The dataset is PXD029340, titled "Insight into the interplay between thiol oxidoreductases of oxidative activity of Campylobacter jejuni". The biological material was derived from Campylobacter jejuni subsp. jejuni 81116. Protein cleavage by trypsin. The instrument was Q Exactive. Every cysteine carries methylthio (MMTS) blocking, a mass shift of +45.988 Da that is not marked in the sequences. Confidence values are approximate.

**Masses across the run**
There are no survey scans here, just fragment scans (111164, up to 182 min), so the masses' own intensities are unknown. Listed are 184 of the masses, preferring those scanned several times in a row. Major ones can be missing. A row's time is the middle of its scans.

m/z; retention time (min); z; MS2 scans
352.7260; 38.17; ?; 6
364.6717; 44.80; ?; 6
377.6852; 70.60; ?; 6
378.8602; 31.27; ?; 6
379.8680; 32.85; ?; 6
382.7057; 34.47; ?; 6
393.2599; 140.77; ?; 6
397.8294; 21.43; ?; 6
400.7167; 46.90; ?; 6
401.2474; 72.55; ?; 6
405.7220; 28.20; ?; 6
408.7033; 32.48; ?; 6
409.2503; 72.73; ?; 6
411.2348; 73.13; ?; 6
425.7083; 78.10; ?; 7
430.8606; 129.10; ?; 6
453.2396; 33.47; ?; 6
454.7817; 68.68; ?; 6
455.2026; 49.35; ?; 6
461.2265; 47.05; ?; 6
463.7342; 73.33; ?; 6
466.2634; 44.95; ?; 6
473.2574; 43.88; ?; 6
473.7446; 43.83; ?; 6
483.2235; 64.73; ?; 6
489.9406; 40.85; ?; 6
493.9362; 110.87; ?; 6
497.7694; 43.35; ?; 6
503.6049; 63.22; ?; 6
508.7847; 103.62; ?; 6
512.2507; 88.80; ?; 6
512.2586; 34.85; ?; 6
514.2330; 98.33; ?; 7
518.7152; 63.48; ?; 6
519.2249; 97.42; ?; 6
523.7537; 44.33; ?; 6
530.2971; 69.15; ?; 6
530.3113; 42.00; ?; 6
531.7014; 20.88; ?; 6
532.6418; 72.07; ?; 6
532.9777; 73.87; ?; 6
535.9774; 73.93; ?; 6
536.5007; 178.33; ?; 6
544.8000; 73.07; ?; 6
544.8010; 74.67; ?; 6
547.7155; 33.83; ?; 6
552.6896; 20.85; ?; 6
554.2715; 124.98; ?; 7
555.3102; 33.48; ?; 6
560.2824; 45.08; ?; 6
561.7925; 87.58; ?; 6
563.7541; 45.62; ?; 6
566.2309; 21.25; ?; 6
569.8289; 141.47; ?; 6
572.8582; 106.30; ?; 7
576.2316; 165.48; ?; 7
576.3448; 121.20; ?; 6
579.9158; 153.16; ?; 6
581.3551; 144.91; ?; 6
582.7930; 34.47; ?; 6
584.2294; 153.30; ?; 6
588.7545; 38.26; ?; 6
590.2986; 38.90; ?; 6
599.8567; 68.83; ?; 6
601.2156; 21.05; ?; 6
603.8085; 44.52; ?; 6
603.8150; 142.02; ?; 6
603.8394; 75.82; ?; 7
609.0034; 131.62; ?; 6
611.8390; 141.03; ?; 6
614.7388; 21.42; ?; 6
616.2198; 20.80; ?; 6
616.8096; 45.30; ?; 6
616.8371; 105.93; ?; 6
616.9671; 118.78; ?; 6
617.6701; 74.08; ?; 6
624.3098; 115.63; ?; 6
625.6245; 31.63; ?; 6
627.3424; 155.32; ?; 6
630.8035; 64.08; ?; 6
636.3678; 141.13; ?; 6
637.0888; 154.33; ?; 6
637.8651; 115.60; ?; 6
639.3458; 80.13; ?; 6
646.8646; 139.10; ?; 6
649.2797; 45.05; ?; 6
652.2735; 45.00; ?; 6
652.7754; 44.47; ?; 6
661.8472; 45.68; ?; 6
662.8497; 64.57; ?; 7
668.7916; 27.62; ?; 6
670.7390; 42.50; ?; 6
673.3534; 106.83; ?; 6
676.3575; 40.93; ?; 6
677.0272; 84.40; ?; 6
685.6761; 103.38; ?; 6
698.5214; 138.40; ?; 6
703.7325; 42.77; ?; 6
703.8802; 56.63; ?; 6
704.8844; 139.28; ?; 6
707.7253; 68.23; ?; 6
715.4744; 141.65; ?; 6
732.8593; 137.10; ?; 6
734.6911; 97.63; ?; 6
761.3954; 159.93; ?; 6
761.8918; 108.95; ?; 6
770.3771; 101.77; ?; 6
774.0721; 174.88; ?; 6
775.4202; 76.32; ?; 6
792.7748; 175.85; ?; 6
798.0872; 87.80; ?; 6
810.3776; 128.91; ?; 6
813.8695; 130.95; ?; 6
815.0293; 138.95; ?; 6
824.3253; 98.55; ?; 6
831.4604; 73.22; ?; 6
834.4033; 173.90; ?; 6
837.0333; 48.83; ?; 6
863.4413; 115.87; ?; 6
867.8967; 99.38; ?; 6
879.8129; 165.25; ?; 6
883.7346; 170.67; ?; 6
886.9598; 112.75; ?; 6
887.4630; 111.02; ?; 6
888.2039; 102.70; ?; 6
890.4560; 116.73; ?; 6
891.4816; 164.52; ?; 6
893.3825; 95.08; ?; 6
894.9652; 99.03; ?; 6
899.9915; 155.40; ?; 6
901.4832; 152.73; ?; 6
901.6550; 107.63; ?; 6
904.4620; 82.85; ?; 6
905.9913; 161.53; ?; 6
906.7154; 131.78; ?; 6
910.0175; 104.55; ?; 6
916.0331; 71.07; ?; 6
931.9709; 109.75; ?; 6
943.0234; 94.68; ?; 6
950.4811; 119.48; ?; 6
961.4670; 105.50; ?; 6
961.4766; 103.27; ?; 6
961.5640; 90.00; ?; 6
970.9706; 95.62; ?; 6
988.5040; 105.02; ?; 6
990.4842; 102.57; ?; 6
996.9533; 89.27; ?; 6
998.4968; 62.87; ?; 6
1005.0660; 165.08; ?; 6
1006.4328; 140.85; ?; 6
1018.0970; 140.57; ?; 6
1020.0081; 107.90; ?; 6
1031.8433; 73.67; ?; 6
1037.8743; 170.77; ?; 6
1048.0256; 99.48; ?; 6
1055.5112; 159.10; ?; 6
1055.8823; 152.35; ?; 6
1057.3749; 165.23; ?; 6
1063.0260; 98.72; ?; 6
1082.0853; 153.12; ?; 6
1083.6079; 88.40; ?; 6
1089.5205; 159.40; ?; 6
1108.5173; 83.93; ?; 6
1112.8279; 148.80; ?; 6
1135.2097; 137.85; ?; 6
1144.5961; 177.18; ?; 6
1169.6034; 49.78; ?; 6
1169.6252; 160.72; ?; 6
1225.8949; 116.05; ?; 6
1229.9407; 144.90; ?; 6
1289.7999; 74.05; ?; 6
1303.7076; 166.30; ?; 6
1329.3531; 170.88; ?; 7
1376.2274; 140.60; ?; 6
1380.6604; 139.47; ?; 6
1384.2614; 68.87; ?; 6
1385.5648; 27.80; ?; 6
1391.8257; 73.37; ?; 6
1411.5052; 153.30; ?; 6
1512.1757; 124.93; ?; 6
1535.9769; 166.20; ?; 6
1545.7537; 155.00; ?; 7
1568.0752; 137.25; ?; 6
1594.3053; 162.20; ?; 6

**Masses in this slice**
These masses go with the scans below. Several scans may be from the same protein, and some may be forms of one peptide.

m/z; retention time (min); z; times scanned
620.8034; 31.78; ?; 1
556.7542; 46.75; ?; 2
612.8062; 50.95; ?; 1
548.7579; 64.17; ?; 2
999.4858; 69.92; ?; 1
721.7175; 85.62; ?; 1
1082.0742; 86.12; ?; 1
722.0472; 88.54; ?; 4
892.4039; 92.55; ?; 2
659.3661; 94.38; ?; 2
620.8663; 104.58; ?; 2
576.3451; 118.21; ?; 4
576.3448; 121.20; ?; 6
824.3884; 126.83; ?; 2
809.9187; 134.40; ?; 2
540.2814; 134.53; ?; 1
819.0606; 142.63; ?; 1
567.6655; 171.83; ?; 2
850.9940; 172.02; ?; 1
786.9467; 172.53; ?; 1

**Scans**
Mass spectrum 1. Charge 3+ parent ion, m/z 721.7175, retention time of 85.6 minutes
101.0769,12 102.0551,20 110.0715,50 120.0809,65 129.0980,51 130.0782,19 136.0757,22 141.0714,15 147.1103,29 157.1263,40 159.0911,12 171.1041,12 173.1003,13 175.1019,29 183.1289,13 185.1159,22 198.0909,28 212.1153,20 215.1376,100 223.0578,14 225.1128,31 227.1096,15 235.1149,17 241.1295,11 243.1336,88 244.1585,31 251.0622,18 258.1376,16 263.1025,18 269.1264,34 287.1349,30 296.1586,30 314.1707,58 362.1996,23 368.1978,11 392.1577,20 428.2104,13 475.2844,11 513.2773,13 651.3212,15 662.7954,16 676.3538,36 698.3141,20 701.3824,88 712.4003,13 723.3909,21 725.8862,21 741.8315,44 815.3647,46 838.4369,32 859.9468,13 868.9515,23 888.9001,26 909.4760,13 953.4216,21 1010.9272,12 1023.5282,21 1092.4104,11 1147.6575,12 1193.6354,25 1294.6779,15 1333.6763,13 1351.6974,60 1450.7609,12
Call: ELAIGGTAVGTGLNAHPELSQK
Confidence in the match: confident
Protein: Fumarate hydratase class II (fumC, O69294)
Marked peaks:
  147.1103 y1
  362.1996 y3
  475.2844 y4
  701.3824 y6
  838.4369 y7
  909.4760 y8
  1023.5282 y9
  1193.6354 y11
  1294.6779 y12
  1351.6974 y13
  676.3538 y13²⁺
  1450.7609 y14
  725.8862 y14²⁺
  868.9515 y18²⁺
  243.1336 b2
  314.1707 b3
  1333.6763 y13-H2O
  859.9468 y18-H2O²⁺
  296.1586 b3-H2O
  102.0551 a1
  215.1376 a2
  287.1349 GGTA internal
  110.0715 immonium H

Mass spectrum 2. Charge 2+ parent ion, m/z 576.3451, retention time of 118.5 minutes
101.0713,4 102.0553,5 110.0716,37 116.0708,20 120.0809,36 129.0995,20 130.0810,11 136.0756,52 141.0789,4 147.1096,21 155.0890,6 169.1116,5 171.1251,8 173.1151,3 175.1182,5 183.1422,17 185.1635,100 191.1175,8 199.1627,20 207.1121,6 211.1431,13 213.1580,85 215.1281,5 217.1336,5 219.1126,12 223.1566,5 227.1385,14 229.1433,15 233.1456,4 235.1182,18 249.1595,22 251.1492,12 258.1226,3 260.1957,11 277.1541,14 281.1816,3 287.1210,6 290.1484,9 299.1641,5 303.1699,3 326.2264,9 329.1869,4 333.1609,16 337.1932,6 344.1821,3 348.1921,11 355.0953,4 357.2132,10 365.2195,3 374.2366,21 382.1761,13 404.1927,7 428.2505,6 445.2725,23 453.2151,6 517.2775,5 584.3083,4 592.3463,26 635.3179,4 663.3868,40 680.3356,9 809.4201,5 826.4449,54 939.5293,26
Call: VLIYAFANLK
Confidence in the match: confident
Protein: Fumarate hydratase class II (fumC, O69294)
Marked peaks:
  260.1957 y2
  374.2366 y3
  445.2725 y4
  592.3463 y5
  663.3868 y6
  826.4449 y7
  939.5293 y8
  213.1580 b2
  357.2132 y3-NH3
  428.2505 y4-NH3
  809.4201 y7-NH3
  185.1635 a2
  191.1175 AF-CO internal
  219.1126 AF internal
  249.1595 IY-CO internal
  277.1541 IY internal
  290.1484 AFA internal
  348.1921 IYA internal
  382.1761 YAF internal
  404.1927 AFAN internal
  453.2151 YAFA internal
  120.0809 immonium F
  136.0756 immonium Y

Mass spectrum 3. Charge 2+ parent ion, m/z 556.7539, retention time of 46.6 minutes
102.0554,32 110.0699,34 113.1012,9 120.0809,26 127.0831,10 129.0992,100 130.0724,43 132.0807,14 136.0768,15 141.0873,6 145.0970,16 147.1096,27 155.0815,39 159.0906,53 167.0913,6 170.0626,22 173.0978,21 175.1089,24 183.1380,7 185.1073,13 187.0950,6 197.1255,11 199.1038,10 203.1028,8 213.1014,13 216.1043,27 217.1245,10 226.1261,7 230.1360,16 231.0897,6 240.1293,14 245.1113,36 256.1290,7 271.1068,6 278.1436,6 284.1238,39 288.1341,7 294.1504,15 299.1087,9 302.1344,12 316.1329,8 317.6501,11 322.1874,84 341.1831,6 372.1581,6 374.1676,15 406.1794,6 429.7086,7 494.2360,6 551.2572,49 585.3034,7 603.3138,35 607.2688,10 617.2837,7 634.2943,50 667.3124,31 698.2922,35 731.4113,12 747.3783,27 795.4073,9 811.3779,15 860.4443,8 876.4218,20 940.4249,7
Call: ATEIM[Oxidation]GGDFR
Confidence in the match: confident
Protein: Fumarate hydratase class II (fumC, O69294)
Marked peaks:
  322.1874 y2
  494.2360 y4
  551.2572 y5
  698.2922 y6
  811.3779 y7
  940.4249 y8
  302.1344 b3
  634.2943 y6-CH4SO
  747.3783 y7-CH4SO
  876.4218 y8-CH4SO
  155.0815 b2-H2O
  284.1238 b3-H2O
  145.0970 a2
  102.0554 immonium E
  120.0809 immonium F

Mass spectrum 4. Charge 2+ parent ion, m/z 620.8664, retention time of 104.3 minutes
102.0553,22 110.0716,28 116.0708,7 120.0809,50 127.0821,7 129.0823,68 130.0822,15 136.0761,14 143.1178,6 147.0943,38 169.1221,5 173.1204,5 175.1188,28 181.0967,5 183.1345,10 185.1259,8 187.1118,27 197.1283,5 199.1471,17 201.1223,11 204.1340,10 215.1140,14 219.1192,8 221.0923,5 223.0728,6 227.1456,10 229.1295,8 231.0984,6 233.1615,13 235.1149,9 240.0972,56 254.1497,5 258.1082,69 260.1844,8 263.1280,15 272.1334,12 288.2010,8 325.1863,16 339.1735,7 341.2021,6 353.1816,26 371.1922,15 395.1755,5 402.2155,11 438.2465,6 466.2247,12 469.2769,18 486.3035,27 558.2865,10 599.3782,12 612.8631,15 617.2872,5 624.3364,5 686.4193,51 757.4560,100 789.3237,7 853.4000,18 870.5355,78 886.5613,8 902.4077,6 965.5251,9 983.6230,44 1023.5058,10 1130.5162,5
Call: EQIIASLPTLR
Confidence in the match: confident
Protein: Fumarate hydratase class II (fumC, O69294)
Marked peaks:
  175.1188 y1
  288.2010 y2
  486.3035 y4
  686.4193 y6
  757.4560 y7
  870.5355 y8
  983.6230 y9
  258.1082 b2
  371.1922 b3
  469.2769 y4-NH3
  240.0972 b2-H2O
  353.1816 b3-H2O
  624.3364 b6-H2O
  102.0553 a1
  201.1223 SL internal

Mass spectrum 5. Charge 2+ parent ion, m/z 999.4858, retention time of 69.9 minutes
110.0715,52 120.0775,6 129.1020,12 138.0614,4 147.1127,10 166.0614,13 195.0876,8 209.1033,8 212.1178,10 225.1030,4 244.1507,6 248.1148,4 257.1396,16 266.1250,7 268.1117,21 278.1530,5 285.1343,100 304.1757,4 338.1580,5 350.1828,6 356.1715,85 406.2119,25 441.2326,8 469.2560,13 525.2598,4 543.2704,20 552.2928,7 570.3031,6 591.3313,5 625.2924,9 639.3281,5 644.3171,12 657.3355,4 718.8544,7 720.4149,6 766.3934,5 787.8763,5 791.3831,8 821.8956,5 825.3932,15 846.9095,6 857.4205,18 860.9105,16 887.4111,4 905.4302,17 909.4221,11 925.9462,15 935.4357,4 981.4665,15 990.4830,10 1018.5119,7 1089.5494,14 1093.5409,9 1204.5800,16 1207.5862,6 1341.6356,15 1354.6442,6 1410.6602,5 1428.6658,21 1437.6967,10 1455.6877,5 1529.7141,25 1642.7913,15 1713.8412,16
Call: FHALTSHDAINFTHGAMK
Confidence in the match: confident
Protein: Fumarate hydratase class II (fumC, O69294)
Marked peaks:
  147.1127 y1
  278.1530 y2
  406.2119 y4
  543.2704 y5
  644.3171 y6
  791.3831 y7
  905.4302 y8
  1018.5119 y9
  1089.5494 y10
  1204.5800 y11
  1341.6356 y12
  1428.6658 y13
  1529.7141 y14
  1642.7913 y15
  821.8956 y15²⁺
  1713.8412 y16
  857.4205 y16²⁺
  925.9462 y17²⁺
  285.1343 b2
  356.1715 b3
  469.2560 b4
  570.3031 b5
  657.3355 b6
  909.4221 b8
  1093.5409 b10
  1207.5862 b11
  1354.6442 b12
  1455.6877 b13
  825.3932 b15²⁺
  860.9105 b16²⁺
  129.1020 y1-H2O
  887.4111 y8-H2O
  1410.6602 y13-H2O
  338.1580 b3-H2O
  552.2928 b5-H2O
  639.3281 b6-H2O
  1437.6967 b13-H2O
  787.8763 b14-H2O²⁺
  257.1396 a2
  990.4830 p-H2O²⁺
  195.0876 HG internal
  209.1033 HA internal
  266.1250 HGA internal
  110.0715 immonium H

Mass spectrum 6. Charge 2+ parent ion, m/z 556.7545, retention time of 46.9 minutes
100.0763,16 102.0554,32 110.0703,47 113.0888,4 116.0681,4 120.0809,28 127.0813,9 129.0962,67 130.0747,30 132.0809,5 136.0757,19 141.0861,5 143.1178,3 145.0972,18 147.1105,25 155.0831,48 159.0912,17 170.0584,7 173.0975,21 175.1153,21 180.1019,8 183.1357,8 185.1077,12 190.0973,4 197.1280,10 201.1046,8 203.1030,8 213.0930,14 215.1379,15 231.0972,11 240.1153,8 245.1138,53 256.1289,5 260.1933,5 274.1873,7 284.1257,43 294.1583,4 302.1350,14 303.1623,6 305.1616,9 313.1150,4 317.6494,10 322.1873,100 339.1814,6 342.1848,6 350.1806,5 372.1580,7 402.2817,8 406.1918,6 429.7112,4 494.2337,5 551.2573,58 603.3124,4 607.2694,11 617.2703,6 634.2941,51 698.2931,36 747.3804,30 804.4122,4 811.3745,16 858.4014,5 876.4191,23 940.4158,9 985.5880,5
The same precursor as scan 3 and at about the same time. The peaks in common include that scan's b3, y2, y4, y5, y6, y7 and y8.
Call: ATEIM[Oxidation]GGDFR
Confidence in the match: confident
Protein: Fumarate hydratase class II (fumC, O69294)
Marked peaks:
  322.1873 y2
  494.2337 y4
  551.2573 y5
  698.2931 y6
  811.3745 y7
  406.1918 y7²⁺
  940.4158 y8
  302.1350 b3
  305.1616 y2-NH3
  634.2941 y6-CH4SO
  747.3804 y7-CH4SO
  876.4191 y8-CH4SO
  155.0831 b2-H2O
  284.1257 b3-H2O
  145.0972 a2
  102.0554 immonium E
  120.0809 immonium F

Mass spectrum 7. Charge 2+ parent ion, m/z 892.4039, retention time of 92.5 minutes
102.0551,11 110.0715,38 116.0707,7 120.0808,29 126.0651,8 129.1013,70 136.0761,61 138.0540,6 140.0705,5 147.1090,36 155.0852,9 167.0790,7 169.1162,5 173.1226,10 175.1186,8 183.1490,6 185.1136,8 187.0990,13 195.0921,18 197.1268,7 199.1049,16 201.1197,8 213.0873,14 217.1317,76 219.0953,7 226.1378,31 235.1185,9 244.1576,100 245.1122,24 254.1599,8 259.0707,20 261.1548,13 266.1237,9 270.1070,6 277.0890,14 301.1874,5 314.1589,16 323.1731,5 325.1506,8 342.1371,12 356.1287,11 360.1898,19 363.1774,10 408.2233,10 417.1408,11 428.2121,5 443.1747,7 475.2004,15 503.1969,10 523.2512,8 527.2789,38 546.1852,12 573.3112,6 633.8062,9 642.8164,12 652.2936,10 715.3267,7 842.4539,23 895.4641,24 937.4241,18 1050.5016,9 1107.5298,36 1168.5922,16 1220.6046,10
Call: ESAM[Oxidation]ELGLVGEEDFNK
Confidence in the match: confident
Protein: a variant or close relative of Fumarate hydratase class II (fumC, O69294)
Marked peaks:
  261.1548 y2
  408.2233 y3
  523.2512 y4
  652.2936 y5
  937.4241 y8
  1050.5016 y9
  1107.5298 y10
  1220.6046 y11
  129.1013 y1-H2O
  270.1070 b3-H2O
  417.1408 b4-H2O
  546.1852 b5-H2O
  102.0551 a1
  120.0808 immonium F

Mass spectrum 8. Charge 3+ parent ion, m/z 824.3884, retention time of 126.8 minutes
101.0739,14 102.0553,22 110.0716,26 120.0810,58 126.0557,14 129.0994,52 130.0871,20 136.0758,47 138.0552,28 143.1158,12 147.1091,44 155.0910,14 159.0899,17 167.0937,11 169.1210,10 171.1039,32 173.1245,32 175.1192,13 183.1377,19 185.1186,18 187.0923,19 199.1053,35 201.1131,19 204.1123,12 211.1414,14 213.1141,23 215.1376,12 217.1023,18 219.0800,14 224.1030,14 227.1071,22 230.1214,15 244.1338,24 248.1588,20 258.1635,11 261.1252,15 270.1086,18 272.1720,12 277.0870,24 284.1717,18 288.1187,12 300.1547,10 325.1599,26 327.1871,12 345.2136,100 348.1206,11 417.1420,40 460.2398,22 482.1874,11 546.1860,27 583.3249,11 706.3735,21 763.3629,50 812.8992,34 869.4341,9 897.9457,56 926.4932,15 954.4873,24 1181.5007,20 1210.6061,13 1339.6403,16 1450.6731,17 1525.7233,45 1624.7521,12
Call: ESAM[Oxidation]ELGLVGEEDFNKFVDPTK
Confidence in the match: confident
Protein: a variant or close relative of Fumarate hydratase class II (fumC, O69294)
Marked peaks:
  248.1588 y2
  345.2136 y3
  460.2398 y4
  706.3735 y6
  1210.6061 y10
  1339.6403 y11
  1525.7233 y13
  763.3629 y13²⁺
  812.8992 y14²⁺
  869.4341 y15²⁺
  897.9457 y16²⁺
  954.4873 y17²⁺
  288.1187 b3
  130.0871 y1-NH3
  1450.6731 y12-H2O
  270.1086 b3-H2O
  417.1420 b4-H2O
  546.1860 b5-H2O
  102.0553 a1
  199.1053 PT internal
  219.0800 AM[Oxidation] internal
  300.1547 ELG internal
  348.1206 AM[Oxidation]E internal
  120.0810 immonium F

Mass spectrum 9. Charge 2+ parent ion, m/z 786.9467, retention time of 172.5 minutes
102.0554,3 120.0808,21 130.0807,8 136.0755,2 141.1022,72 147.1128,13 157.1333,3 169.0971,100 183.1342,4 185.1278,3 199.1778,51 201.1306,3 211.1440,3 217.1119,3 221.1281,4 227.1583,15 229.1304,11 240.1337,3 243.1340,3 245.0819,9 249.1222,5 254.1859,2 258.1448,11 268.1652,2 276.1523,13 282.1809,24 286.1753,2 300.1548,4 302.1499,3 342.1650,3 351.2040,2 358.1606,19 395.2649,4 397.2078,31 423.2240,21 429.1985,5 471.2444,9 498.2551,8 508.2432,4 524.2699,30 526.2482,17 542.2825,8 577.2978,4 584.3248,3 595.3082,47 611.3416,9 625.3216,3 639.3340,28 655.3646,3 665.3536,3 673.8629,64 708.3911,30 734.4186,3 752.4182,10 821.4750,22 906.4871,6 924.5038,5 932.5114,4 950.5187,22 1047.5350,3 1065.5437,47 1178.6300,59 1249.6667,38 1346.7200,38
Call: LIPALDELIATFEK
Confidence in the match: confident
Protein: Fumarate hydratase class II (fumC, O69294)
Marked peaks:
  147.1128 y1
  276.1523 y2
  423.2240 y3
  524.2699 y4
  595.3082 y5
  708.3911 y6
  821.4750 y7
  950.5187 y8
  1065.5437 y9
  1178.6300 y10
  1249.6667 y11
  1346.7200 y12
  673.8629 y12²⁺
  395.2649 b4
  752.4182 b7
  258.1448 y2-H2O
  577.2978 y5-H2O
  932.5114 y8-H2O
  1047.5350 y9-H2O
  665.3536 y12-NH3²⁺
  199.1778 a2
  141.1022 PA-CO internal
  157.1333 AL-CO internal
  169.0971 PA internal
  185.1278 AL internal
  211.1440 IP internal
  221.1281 TF-CO internal
  243.1340 EL internal
  249.1222 TF internal
  268.1652 IAT-H2O internal
  282.1809 IPA internal
  286.1753 IAT internal
  300.1548 ALD internal
  358.1606 LDE internal
  397.2078 PALD internal
  429.1985 ALDE internal
  471.2444 LDEL internal
  526.2482 PALDE internal
  639.3340 PALDEL internal
  102.0554 immonium E
  120.0808 immonium F

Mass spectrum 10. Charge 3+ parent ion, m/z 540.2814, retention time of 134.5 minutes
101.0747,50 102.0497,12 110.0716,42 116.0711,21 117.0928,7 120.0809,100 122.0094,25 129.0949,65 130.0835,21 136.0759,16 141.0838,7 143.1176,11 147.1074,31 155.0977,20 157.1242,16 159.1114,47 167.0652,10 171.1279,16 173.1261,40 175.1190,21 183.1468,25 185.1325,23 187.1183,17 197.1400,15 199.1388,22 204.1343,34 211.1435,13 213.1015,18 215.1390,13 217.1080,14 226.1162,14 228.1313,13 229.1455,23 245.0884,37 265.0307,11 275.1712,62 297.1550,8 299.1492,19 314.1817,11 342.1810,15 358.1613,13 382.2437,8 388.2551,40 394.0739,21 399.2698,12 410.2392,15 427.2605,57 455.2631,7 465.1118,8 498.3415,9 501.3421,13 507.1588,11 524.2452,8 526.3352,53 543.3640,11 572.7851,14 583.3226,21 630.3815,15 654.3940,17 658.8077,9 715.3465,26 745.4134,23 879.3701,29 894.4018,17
Call: KNAIVQACDEIIAGK
Confidence in the match: confident
Protein: Fumarate hydratase class II (fumC, O69294)
Marked peaks:
  204.1343 y2
  275.1712 y3
  388.2551 y4
  501.3421 y5
  630.3815 y6
  745.4134 y7
  894.4018 y8
  314.1817 b3
  526.3352 b5
  654.3940 b6
  226.1162 b2-NH3
  297.1550 b3-NH3
  410.2392 b4-NH3
  498.3415 a5
  358.1613 DEI internal
  394.0739 CDE internal
  465.1118 ACDE internal
  507.1588 CDEI internal

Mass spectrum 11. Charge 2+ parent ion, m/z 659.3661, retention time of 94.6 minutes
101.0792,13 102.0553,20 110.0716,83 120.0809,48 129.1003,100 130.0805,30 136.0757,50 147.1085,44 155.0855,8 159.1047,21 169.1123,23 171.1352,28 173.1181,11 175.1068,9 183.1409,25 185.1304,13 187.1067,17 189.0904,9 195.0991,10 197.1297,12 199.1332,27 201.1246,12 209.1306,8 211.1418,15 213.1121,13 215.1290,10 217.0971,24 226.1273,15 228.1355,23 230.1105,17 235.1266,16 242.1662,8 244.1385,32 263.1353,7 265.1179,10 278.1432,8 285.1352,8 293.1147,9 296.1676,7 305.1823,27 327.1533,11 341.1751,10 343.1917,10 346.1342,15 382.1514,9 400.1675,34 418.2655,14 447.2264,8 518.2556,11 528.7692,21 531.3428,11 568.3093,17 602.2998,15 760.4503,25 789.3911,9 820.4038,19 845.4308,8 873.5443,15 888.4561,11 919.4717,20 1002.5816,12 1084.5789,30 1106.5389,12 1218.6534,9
Call: VSEELTQLIGTK
Confidence in the match: probable
Protein: Fumarate hydratase class II (fumC, O69294)
Marked peaks:
  305.1823 y3
  418.2655 y4
  531.3428 y5
  760.4503 y7
  873.5443 y8
  1002.5816 y9
  1218.6534 y11
  187.1067 b2
  129.1003 y1-H2O
  102.0553 immonium E

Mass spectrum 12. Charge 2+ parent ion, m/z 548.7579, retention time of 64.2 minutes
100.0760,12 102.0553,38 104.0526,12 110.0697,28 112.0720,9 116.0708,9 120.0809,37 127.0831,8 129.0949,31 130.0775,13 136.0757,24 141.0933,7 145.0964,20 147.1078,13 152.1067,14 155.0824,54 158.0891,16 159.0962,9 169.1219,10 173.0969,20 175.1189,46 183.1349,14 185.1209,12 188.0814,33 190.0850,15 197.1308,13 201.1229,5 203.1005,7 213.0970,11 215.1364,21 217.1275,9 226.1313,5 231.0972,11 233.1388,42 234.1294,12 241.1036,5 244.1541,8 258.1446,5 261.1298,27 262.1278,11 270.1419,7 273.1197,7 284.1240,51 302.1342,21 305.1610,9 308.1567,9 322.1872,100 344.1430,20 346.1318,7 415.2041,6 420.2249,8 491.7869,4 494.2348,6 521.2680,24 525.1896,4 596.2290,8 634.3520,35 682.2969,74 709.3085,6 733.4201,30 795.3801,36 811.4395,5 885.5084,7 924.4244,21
Compared with scan 3, this peptide measures about 15.99 Da lighter. The peaks in common include scan 3's b3, y2 and y4. Moved by the same mass: scan 3's y6 to 682.2969, y7 to 795.3801, y8 to 924.4244.
Call: ATEIMGGDFR
Confidence in the match: confident
Protein: Fumarate hydratase class II (fumC, O69294)
Marked peaks:
  175.1189 y1
  322.1872 y2
  494.2348 y4
  682.2969 y6
  795.3801 y7
  924.4244 y8
  302.1342 b3
  305.1610 y2-NH3
  155.0824 b2-H2O
  284.1240 b3-H2O
  145.0964 a2
  203.1005 TE-CO internal
  231.0972 TE internal
  102.0553 immonium E
  104.0526 immonium M
  120.0809 immonium F

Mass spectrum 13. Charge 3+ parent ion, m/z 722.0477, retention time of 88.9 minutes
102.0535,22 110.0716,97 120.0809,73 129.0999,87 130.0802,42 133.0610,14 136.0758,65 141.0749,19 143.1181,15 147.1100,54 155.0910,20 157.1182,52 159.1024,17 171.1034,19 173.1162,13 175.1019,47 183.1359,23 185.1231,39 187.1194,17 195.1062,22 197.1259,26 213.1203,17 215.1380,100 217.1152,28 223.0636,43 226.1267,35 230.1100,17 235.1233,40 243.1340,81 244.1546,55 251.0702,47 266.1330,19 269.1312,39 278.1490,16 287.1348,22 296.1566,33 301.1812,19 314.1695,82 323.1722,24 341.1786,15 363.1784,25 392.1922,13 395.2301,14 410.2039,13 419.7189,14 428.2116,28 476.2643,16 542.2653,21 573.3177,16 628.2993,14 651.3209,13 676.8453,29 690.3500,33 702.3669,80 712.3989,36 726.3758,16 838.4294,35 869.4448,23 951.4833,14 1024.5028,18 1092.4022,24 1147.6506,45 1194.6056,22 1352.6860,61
Call: ELAIGGTAVGTGLNAHPELSEK
Confidence in the match: probable
Protein: Fumarate hydratase class II (fumC, O69294) (or a close relative)
Marked peaks:
  147.1100 y1
  476.2643 y4
  702.3669 y6
  1024.5028 y9
  1194.6056 y11
  1352.6860 y13
  676.8453 y13²⁺
  726.3758 y14²⁺
  869.4448 y18²⁺
  243.1340 b2
  314.1695 b3
  296.1566 b3-H2O
  102.0535 a1
  215.1380 a2
  287.1348 GGTA internal
  110.0716 immonium H

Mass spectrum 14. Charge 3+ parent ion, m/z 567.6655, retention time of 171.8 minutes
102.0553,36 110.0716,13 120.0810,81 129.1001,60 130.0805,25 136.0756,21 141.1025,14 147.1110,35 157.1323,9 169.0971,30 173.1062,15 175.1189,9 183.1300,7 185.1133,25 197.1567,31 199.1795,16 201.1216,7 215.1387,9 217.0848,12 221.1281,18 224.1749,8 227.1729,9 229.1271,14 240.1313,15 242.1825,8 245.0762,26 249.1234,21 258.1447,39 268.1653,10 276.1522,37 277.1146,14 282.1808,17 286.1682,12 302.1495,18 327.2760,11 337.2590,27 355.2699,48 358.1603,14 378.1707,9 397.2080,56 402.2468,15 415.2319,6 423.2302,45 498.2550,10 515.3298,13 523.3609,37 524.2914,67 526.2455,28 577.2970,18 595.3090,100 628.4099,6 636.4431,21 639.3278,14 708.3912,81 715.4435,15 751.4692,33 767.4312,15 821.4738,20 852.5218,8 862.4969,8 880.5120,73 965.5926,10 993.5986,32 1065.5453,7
Against scan 9, the neutral mass is about 128.10 Da heavier. The peaks in common include that scan's y1, y2, y5, y6, y7 and y9. Moved by the same mass: that scan's b4 to 523.3609 (b5 here), b7 to 880.5120 (b8 here).
Call: KLIPALDELIATFEK
Confidence in the match: confident
Protein: Fumarate hydratase class II (fumC, O69294)
Marked peaks:
  147.1110 y1
  276.1522 y2
  595.3090 y5
  708.3912 y6
  821.4738 y7
  1065.5453 y9
  242.1825 b2
  355.2699 b3
  523.3609 b5
  636.4431 b6
  751.4692 b7
  880.5120 b8
  993.5986 b9
  258.1447 y2-H2O
  577.2970 y5-H2O
  224.1749 b2-H2O
  337.2590 b3-H2O
  862.4969 b8-H2O
  327.2760 a3
  852.5218 a8
  141.1025 PA-CO internal
  169.0971 PA internal
  199.1795 LI-CO internal
  221.1281 TF-CO internal
  227.1729 LI internal
  245.0762 DE internal
  249.1234 TF internal
  282.1808 IPA internal
  358.1603 LDE internal
  397.2080 PALD internal
  102.0553 immonium E
  120.0810 immonium F

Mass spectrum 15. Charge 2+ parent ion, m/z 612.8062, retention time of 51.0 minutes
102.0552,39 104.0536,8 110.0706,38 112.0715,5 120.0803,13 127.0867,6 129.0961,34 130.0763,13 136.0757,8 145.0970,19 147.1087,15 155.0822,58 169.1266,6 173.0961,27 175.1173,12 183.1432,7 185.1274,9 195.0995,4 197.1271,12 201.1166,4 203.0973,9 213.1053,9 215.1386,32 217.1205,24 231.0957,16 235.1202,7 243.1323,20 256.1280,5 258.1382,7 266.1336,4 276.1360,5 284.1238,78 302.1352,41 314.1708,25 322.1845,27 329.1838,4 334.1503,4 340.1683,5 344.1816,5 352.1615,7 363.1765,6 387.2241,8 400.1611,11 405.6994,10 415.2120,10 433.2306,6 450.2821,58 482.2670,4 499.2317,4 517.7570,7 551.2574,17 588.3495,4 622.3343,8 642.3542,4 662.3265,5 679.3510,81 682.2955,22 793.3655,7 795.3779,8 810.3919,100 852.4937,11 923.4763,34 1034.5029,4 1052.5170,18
Relative to scan 12, this peptide measures about 128.10 Da heavier. The peaks in common include scan 12's b3. Moved by the same mass: that scan's y2 to 450.2821 (y3 here), y4 to 622.3343 (y5 here), y6 to 810.3919 (y7 here), y7 to 923.4763 (y8 here), y8 to 1052.5170 (y9 here).
Call: ATEIMGGDFRK
Confidence in the match: confident
Protein: Fumarate hydratase class II (fumC, O69294)
Marked peaks:
  450.2821 y3
  622.3343 y5
  679.3510 y6
  810.3919 y7
  405.6994 y7²⁺
  923.4763 y8
  1052.5170 y9
  302.1352 b3
  662.3265 y6-NH3
  793.3655 y7-NH3
  1034.5029 y9-H2O
  517.7570 y9-H2O²⁺
  155.0822 b2-H2O
  284.1238 b3-H2O
  145.0970 a2
  215.1386 EI-CO internal
  231.0957 TE internal
  243.1323 EI internal
  344.1816 TEI internal
  102.0552 immonium E
  104.0536 immonium M
  120.0803 immonium F

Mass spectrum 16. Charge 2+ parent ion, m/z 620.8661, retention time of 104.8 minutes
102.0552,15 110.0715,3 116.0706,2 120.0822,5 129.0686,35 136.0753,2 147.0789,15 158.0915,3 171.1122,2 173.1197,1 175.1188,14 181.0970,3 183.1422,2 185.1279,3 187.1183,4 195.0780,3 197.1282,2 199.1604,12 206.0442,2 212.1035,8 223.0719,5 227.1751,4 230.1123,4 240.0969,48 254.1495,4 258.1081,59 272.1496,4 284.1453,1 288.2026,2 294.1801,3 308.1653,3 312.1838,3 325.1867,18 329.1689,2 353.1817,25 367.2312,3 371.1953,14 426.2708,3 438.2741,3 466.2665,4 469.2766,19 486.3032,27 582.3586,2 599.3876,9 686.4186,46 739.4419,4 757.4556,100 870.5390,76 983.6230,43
Same precursor as scan 4. The peaks in common include that scan's b3, y1, y2, y4, y6, y7, y8 and y9.
Call: EQIIASLPTLR
Confidence in the match: confident
Protein: Fumarate hydratase class II (fumC, O69294)
Marked peaks:
  175.1188 y1
  288.2026 y2
  486.3032 y4
  599.3876 y5
  686.4186 y6
  757.4556 y7
  870.5390 y8
  983.6230 y9
  258.1081 b2
  371.1953 b3
  158.0915 y1-NH3
  469.2766 y4-NH3
  582.3586 y5-NH3
  739.4419 y7-H2O
  240.0969 b2-H2O
  353.1817 b3-H2O
  466.2665 b4-H2O
  102.0552 a1
  230.1123 a2
  185.1279 IA internal
  227.1751 II internal
  426.2708 QIIA internal

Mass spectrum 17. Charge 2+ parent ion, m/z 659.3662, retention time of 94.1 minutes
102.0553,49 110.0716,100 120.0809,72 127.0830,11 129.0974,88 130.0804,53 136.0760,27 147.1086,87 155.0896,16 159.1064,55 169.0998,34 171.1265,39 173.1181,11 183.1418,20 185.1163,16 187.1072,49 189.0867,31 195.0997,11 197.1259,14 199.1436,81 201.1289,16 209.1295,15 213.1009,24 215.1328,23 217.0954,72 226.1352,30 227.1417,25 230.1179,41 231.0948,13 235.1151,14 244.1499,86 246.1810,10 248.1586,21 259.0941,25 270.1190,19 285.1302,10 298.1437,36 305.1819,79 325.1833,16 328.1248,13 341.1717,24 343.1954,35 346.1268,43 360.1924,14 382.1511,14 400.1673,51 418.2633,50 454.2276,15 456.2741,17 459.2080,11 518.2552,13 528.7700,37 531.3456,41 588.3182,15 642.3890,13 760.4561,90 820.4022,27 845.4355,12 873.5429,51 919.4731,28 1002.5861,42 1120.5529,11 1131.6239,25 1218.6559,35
The same precursor as scan 11. The peaks in common include that scan's b2, y3, y4, y5, y7, y8, y9 and y11.
Call: VSEELTQLIGTK
Confidence in the match: confident
Protein: Fumarate hydratase class II (fumC, O69294)
Marked peaks:
  248.1586 y2
  305.1819 y3
  418.2633 y4
  531.3456 y5
  760.4561 y7
  873.5429 y8
  1002.5861 y9
  1131.6239 y10
  1218.6559 y11
  187.1072 b2
  642.3890 y6-NH3
  169.0998 b2-H2O
  298.1437 b3-H2O
  343.1954 LTQ internal
  346.1268 SEE internal
  459.2080 SEEL internal
  102.0553 immonium E

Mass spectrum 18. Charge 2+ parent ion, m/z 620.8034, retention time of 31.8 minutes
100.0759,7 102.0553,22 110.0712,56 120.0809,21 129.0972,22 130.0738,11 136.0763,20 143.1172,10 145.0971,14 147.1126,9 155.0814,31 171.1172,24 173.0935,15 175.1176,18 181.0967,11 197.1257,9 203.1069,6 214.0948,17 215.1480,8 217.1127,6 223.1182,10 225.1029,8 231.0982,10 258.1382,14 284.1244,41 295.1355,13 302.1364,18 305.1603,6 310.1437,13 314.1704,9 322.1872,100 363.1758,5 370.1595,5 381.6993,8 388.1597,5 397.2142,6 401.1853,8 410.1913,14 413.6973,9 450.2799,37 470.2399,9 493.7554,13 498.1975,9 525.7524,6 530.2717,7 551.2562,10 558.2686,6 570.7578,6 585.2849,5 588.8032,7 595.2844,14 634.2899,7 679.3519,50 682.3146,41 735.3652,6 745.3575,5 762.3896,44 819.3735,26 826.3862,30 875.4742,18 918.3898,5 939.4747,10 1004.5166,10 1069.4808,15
Compared with scan 15, this peptide measures about 15.99 Da heavier. Shared peaks include scan 15's b3, y3 and y6. Moved by the same mass, divided by the ion's charge: that scan's y7 to 826.3862, y7²⁺ to 413.6973, y8 to 939.4747.
Call: ATEIM[Oxidation]GGDFRK
Confidence in the match: confident
Protein: Fumarate hydratase class II (fumC, O69294)
Marked peaks:
  147.1126 y1
  450.2799 y3
  679.3519 y6
  826.3862 y7
  413.6973 y7²⁺
  939.4747 y8
  470.2399 y8²⁺
  585.2849 y10²⁺
  173.0935 b2
  302.1364 b3
  762.3896 y7-CH4SO
  381.6993 y7-CH4SO²⁺
  875.4742 y8-CH4SO
  1004.5166 y9-CH4SO
  525.7524 y9-H2O²⁺
  155.0814 b2-H2O
  284.1244 b3-H2O
  145.0971 a2
  588.8032 p-CH4SO²⁺
  102.0553 immonium E
  120.0809 immonium F
Likely also present: VASYHSGTDFR (2+, m/z 620.29): y1 175.1176, y2 322.1872, b5 558.2686, y5 595.2844, y6 682.3146, y7 819.3735, b9 918.3898

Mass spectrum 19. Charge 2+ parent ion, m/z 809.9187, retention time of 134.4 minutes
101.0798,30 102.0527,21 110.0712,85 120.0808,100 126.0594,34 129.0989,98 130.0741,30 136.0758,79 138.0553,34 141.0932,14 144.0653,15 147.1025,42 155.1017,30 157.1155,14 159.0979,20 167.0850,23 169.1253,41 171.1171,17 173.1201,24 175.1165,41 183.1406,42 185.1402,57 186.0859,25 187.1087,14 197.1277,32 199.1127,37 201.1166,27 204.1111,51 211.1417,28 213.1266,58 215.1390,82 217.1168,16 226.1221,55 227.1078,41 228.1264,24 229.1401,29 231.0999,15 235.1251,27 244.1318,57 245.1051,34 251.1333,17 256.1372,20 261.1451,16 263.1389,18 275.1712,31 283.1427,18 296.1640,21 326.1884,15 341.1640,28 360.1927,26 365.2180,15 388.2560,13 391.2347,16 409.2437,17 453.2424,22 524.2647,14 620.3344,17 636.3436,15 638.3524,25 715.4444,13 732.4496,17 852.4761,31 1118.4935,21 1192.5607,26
Call: KNAIVQACDEIIAGK
Confidence in the match: probable
Protein: Fumarate hydratase class II (fumC, O69294)
Marked peaks:
  275.1712 y3
  388.2560 y4
  1192.5607 y11
  1118.4935 b10
  187.1087 y2-NH3
  226.1221 b2-NH3

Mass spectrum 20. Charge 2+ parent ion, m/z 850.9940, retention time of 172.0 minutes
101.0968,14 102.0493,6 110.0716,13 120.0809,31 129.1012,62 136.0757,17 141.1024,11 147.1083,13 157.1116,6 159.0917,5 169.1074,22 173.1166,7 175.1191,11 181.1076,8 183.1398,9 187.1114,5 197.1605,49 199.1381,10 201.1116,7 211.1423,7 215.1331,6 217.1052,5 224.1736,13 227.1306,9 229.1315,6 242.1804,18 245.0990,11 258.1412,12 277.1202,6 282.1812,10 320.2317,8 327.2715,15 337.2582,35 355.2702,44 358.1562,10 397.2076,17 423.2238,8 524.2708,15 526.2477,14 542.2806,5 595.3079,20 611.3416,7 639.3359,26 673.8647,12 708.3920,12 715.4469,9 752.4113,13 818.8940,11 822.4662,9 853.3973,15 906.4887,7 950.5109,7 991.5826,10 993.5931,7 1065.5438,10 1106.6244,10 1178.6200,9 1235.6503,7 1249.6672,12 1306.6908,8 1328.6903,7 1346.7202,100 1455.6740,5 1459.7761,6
Same neutral mass as scan 14, in a different charge state and at about the same time. The peaks in common include scan 14's b3, b9, y5, y6 and y9.
Call: KLIPALDELIATFEK
Confidence in the match: confident
Protein: Fumarate hydratase class II (fumC, O69294)
Marked peaks:
  423.2238 y3
  524.2708 y4
  595.3079 y5
  708.3920 y6
  950.5109 y8
  1065.5438 y9
  1178.6200 y10
  1249.6672 y11
  1346.7202 y12
  673.8647 y12²⁺
  355.2702 b3
  993.5931 b9
  129.1012 y1-H2O
  258.1412 y2-H2O
  224.1736 b2-H2O
  337.2582 b3-H2O
  327.2715 a3
  211.1423 IP internal
  277.1202 FE internal
  282.1812 IPA internal
  397.2076 PALD internal
  526.2477 PALDE internal
  639.3359 PALDEL internal
  120.0809 immonium F

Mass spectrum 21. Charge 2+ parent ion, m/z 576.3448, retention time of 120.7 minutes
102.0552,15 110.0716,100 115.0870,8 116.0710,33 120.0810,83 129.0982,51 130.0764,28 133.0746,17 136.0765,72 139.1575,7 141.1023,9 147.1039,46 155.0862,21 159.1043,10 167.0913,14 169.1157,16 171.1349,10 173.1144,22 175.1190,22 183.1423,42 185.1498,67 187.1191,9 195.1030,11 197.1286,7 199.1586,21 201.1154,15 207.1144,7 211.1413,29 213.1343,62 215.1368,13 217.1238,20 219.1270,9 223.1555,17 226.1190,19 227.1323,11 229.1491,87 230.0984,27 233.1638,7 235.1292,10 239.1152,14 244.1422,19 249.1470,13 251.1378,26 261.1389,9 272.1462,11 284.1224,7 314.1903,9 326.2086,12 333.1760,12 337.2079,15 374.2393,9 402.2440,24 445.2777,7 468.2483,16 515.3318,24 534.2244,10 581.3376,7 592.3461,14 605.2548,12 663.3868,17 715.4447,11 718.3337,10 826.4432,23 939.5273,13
Same precursor as scan 2, but 2 min later. Shared peaks include that scan's y3, y4, y5, y6, y7 and y8.
Call: VLIYAFANLK
Confidence in the match: confident
Protein: Fumarate hydratase class II (fumC, O69294)
Marked peaks:
  374.2393 y3
  445.2777 y4
  592.3461 y5
  663.3868 y6
  826.4432 y7
  939.5273 y8
  120.0810 immonium F
  136.0765 immonium Y

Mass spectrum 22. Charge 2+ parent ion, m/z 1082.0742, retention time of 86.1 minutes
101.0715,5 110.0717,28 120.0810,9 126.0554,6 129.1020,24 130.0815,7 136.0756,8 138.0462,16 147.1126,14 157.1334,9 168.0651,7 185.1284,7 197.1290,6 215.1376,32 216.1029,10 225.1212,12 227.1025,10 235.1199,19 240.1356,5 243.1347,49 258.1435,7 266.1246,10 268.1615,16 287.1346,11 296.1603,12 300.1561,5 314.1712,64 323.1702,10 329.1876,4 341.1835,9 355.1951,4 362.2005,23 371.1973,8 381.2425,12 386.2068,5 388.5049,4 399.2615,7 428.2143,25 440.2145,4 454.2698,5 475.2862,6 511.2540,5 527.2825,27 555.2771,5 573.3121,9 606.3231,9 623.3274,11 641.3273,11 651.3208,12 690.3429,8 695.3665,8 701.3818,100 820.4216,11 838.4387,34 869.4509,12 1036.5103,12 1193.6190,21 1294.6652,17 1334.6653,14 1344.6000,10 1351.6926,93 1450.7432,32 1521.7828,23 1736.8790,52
Same neutral mass as scan 1, in a different charge state. Recurring here: scan 1's y3, y4, y6, y7, y11, y12, y13 and y14.
Call: ELAIGGTAVGTGLNAHPELSQK
Confidence in the match: confident
Protein: Fumarate hydratase class II (fumC, O69294)
Marked peaks:
  147.1126 y1
  362.2005 y3
  475.2862 y4
  701.3818 y6
  838.4387 y7
  1193.6190 y11
  1294.6652 y12
  1351.6926 y13
  1450.7432 y14
  1521.7828 y15
  1736.8790 y18
  243.1347 b2
  314.1712 b3
  129.1020 y1-H2O
  258.1435 y2-NH3
  820.4216 y7-H2O
  1334.6653 y13-NH3
  225.1212 b2-H2O
  296.1603 b3-H2O
  695.3665 b8-H2O
  215.1376 a2
  157.1334 LA-CO internal
  185.1284 LA internal
  227.1025 PE internal
  235.1199 HP internal
  287.1346 GGTA internal
  555.2771 PELSQ internal
  101.0715 immonium Q
  110.0717 immonium H

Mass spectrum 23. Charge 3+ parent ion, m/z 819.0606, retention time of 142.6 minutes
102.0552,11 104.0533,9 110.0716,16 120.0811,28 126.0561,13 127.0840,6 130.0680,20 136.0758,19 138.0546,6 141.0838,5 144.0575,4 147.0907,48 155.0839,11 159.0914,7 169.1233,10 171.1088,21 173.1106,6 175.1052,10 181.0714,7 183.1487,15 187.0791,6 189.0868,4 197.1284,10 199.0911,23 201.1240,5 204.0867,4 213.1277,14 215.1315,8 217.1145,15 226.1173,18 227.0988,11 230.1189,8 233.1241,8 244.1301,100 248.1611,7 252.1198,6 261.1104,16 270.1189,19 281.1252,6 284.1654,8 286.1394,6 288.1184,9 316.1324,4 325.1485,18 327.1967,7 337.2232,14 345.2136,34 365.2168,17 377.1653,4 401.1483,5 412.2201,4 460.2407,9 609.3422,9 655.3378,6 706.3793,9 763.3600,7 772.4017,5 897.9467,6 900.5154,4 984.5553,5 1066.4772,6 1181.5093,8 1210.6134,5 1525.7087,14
Compared with scan 8, the neutral mass is about 15.98 Da lighter. Recurring here: that scan's y2, y3, y4, y6, y10, y13, y13²⁺ and y16²⁺.
Call: ESAMELGLVGEEDFNKFVDPTK
Confidence in the match: probable
Protein: a variant or close relative of Fumarate hydratase class II (fumC, O69294)
Marked peaks:
  248.1611 y2
  345.2136 y3
  173.1106 y3²⁺
  460.2407 y4
  706.3793 y6
  1210.6134 y10
  1525.7087 y13
  763.3600 y13²⁺
  897.9467 y16²⁺
  288.1184 b3
  401.1483 b4-H2O
  102.0552 a1
  189.0868 a2
  286.1394 VGE internal
  104.0533 immonium M
  120.0811 immonium F

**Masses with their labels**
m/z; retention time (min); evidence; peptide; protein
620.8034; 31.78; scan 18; ATEIM[Oxidation]GGDFRK; fumC
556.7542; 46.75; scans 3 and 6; ATEIM[Oxidation]GGDFR; fumC
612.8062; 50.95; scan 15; ATEIMGGDFRK; fumC
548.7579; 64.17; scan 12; ATEIMGGDFR; fumC
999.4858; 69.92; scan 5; FHALTSHDAINFTHGAMK; fumC
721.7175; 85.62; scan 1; ELAIGGTAVGTGLNAHPELSQK; fumC
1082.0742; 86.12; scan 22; ELAIGGTAVGTGLNAHPELSQK; fumC
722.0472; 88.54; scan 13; ELAIGGTAVGTGLNAHPELSEK; fumC (or a close relative)
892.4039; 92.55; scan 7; ESAM[Oxidation]ELGLVGEEDFNK; a variant or close relative of fumC
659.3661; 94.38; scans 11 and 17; VSEELTQLIGTK; fumC
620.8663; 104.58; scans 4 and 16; EQIIASLPTLR; fumC
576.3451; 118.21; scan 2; VLIYAFANLK; fumC
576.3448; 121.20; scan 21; VLIYAFANLK; fumC
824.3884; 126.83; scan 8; ESAM[Oxidation]ELGLVGEEDFNKFVDPTK; a variant or close relative of fumC
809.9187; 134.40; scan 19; KNAIVQACDEIIAGK; fumC
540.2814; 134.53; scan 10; KNAIVQACDEIIAGK; fumC
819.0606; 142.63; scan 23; ESAMELGLVGEEDFNKFVDPTK; a variant or close relative of fumC
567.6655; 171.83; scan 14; KLIPALDELIATFEK; fumC
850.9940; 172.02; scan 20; KLIPALDELIATFEK; fumC
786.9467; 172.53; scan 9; LIPALDELIATFEK; fumC

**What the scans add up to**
- Scans 1, 2, 3, 4, 5, 6, 7, 8, 9, 10, 11, 12, 13, 14, 15, 16, 17, 18, 19, 20, 21, 22 and 23: 13 peptides of Fumarate hydratase class II (fumC, O69294) or of its close relatives.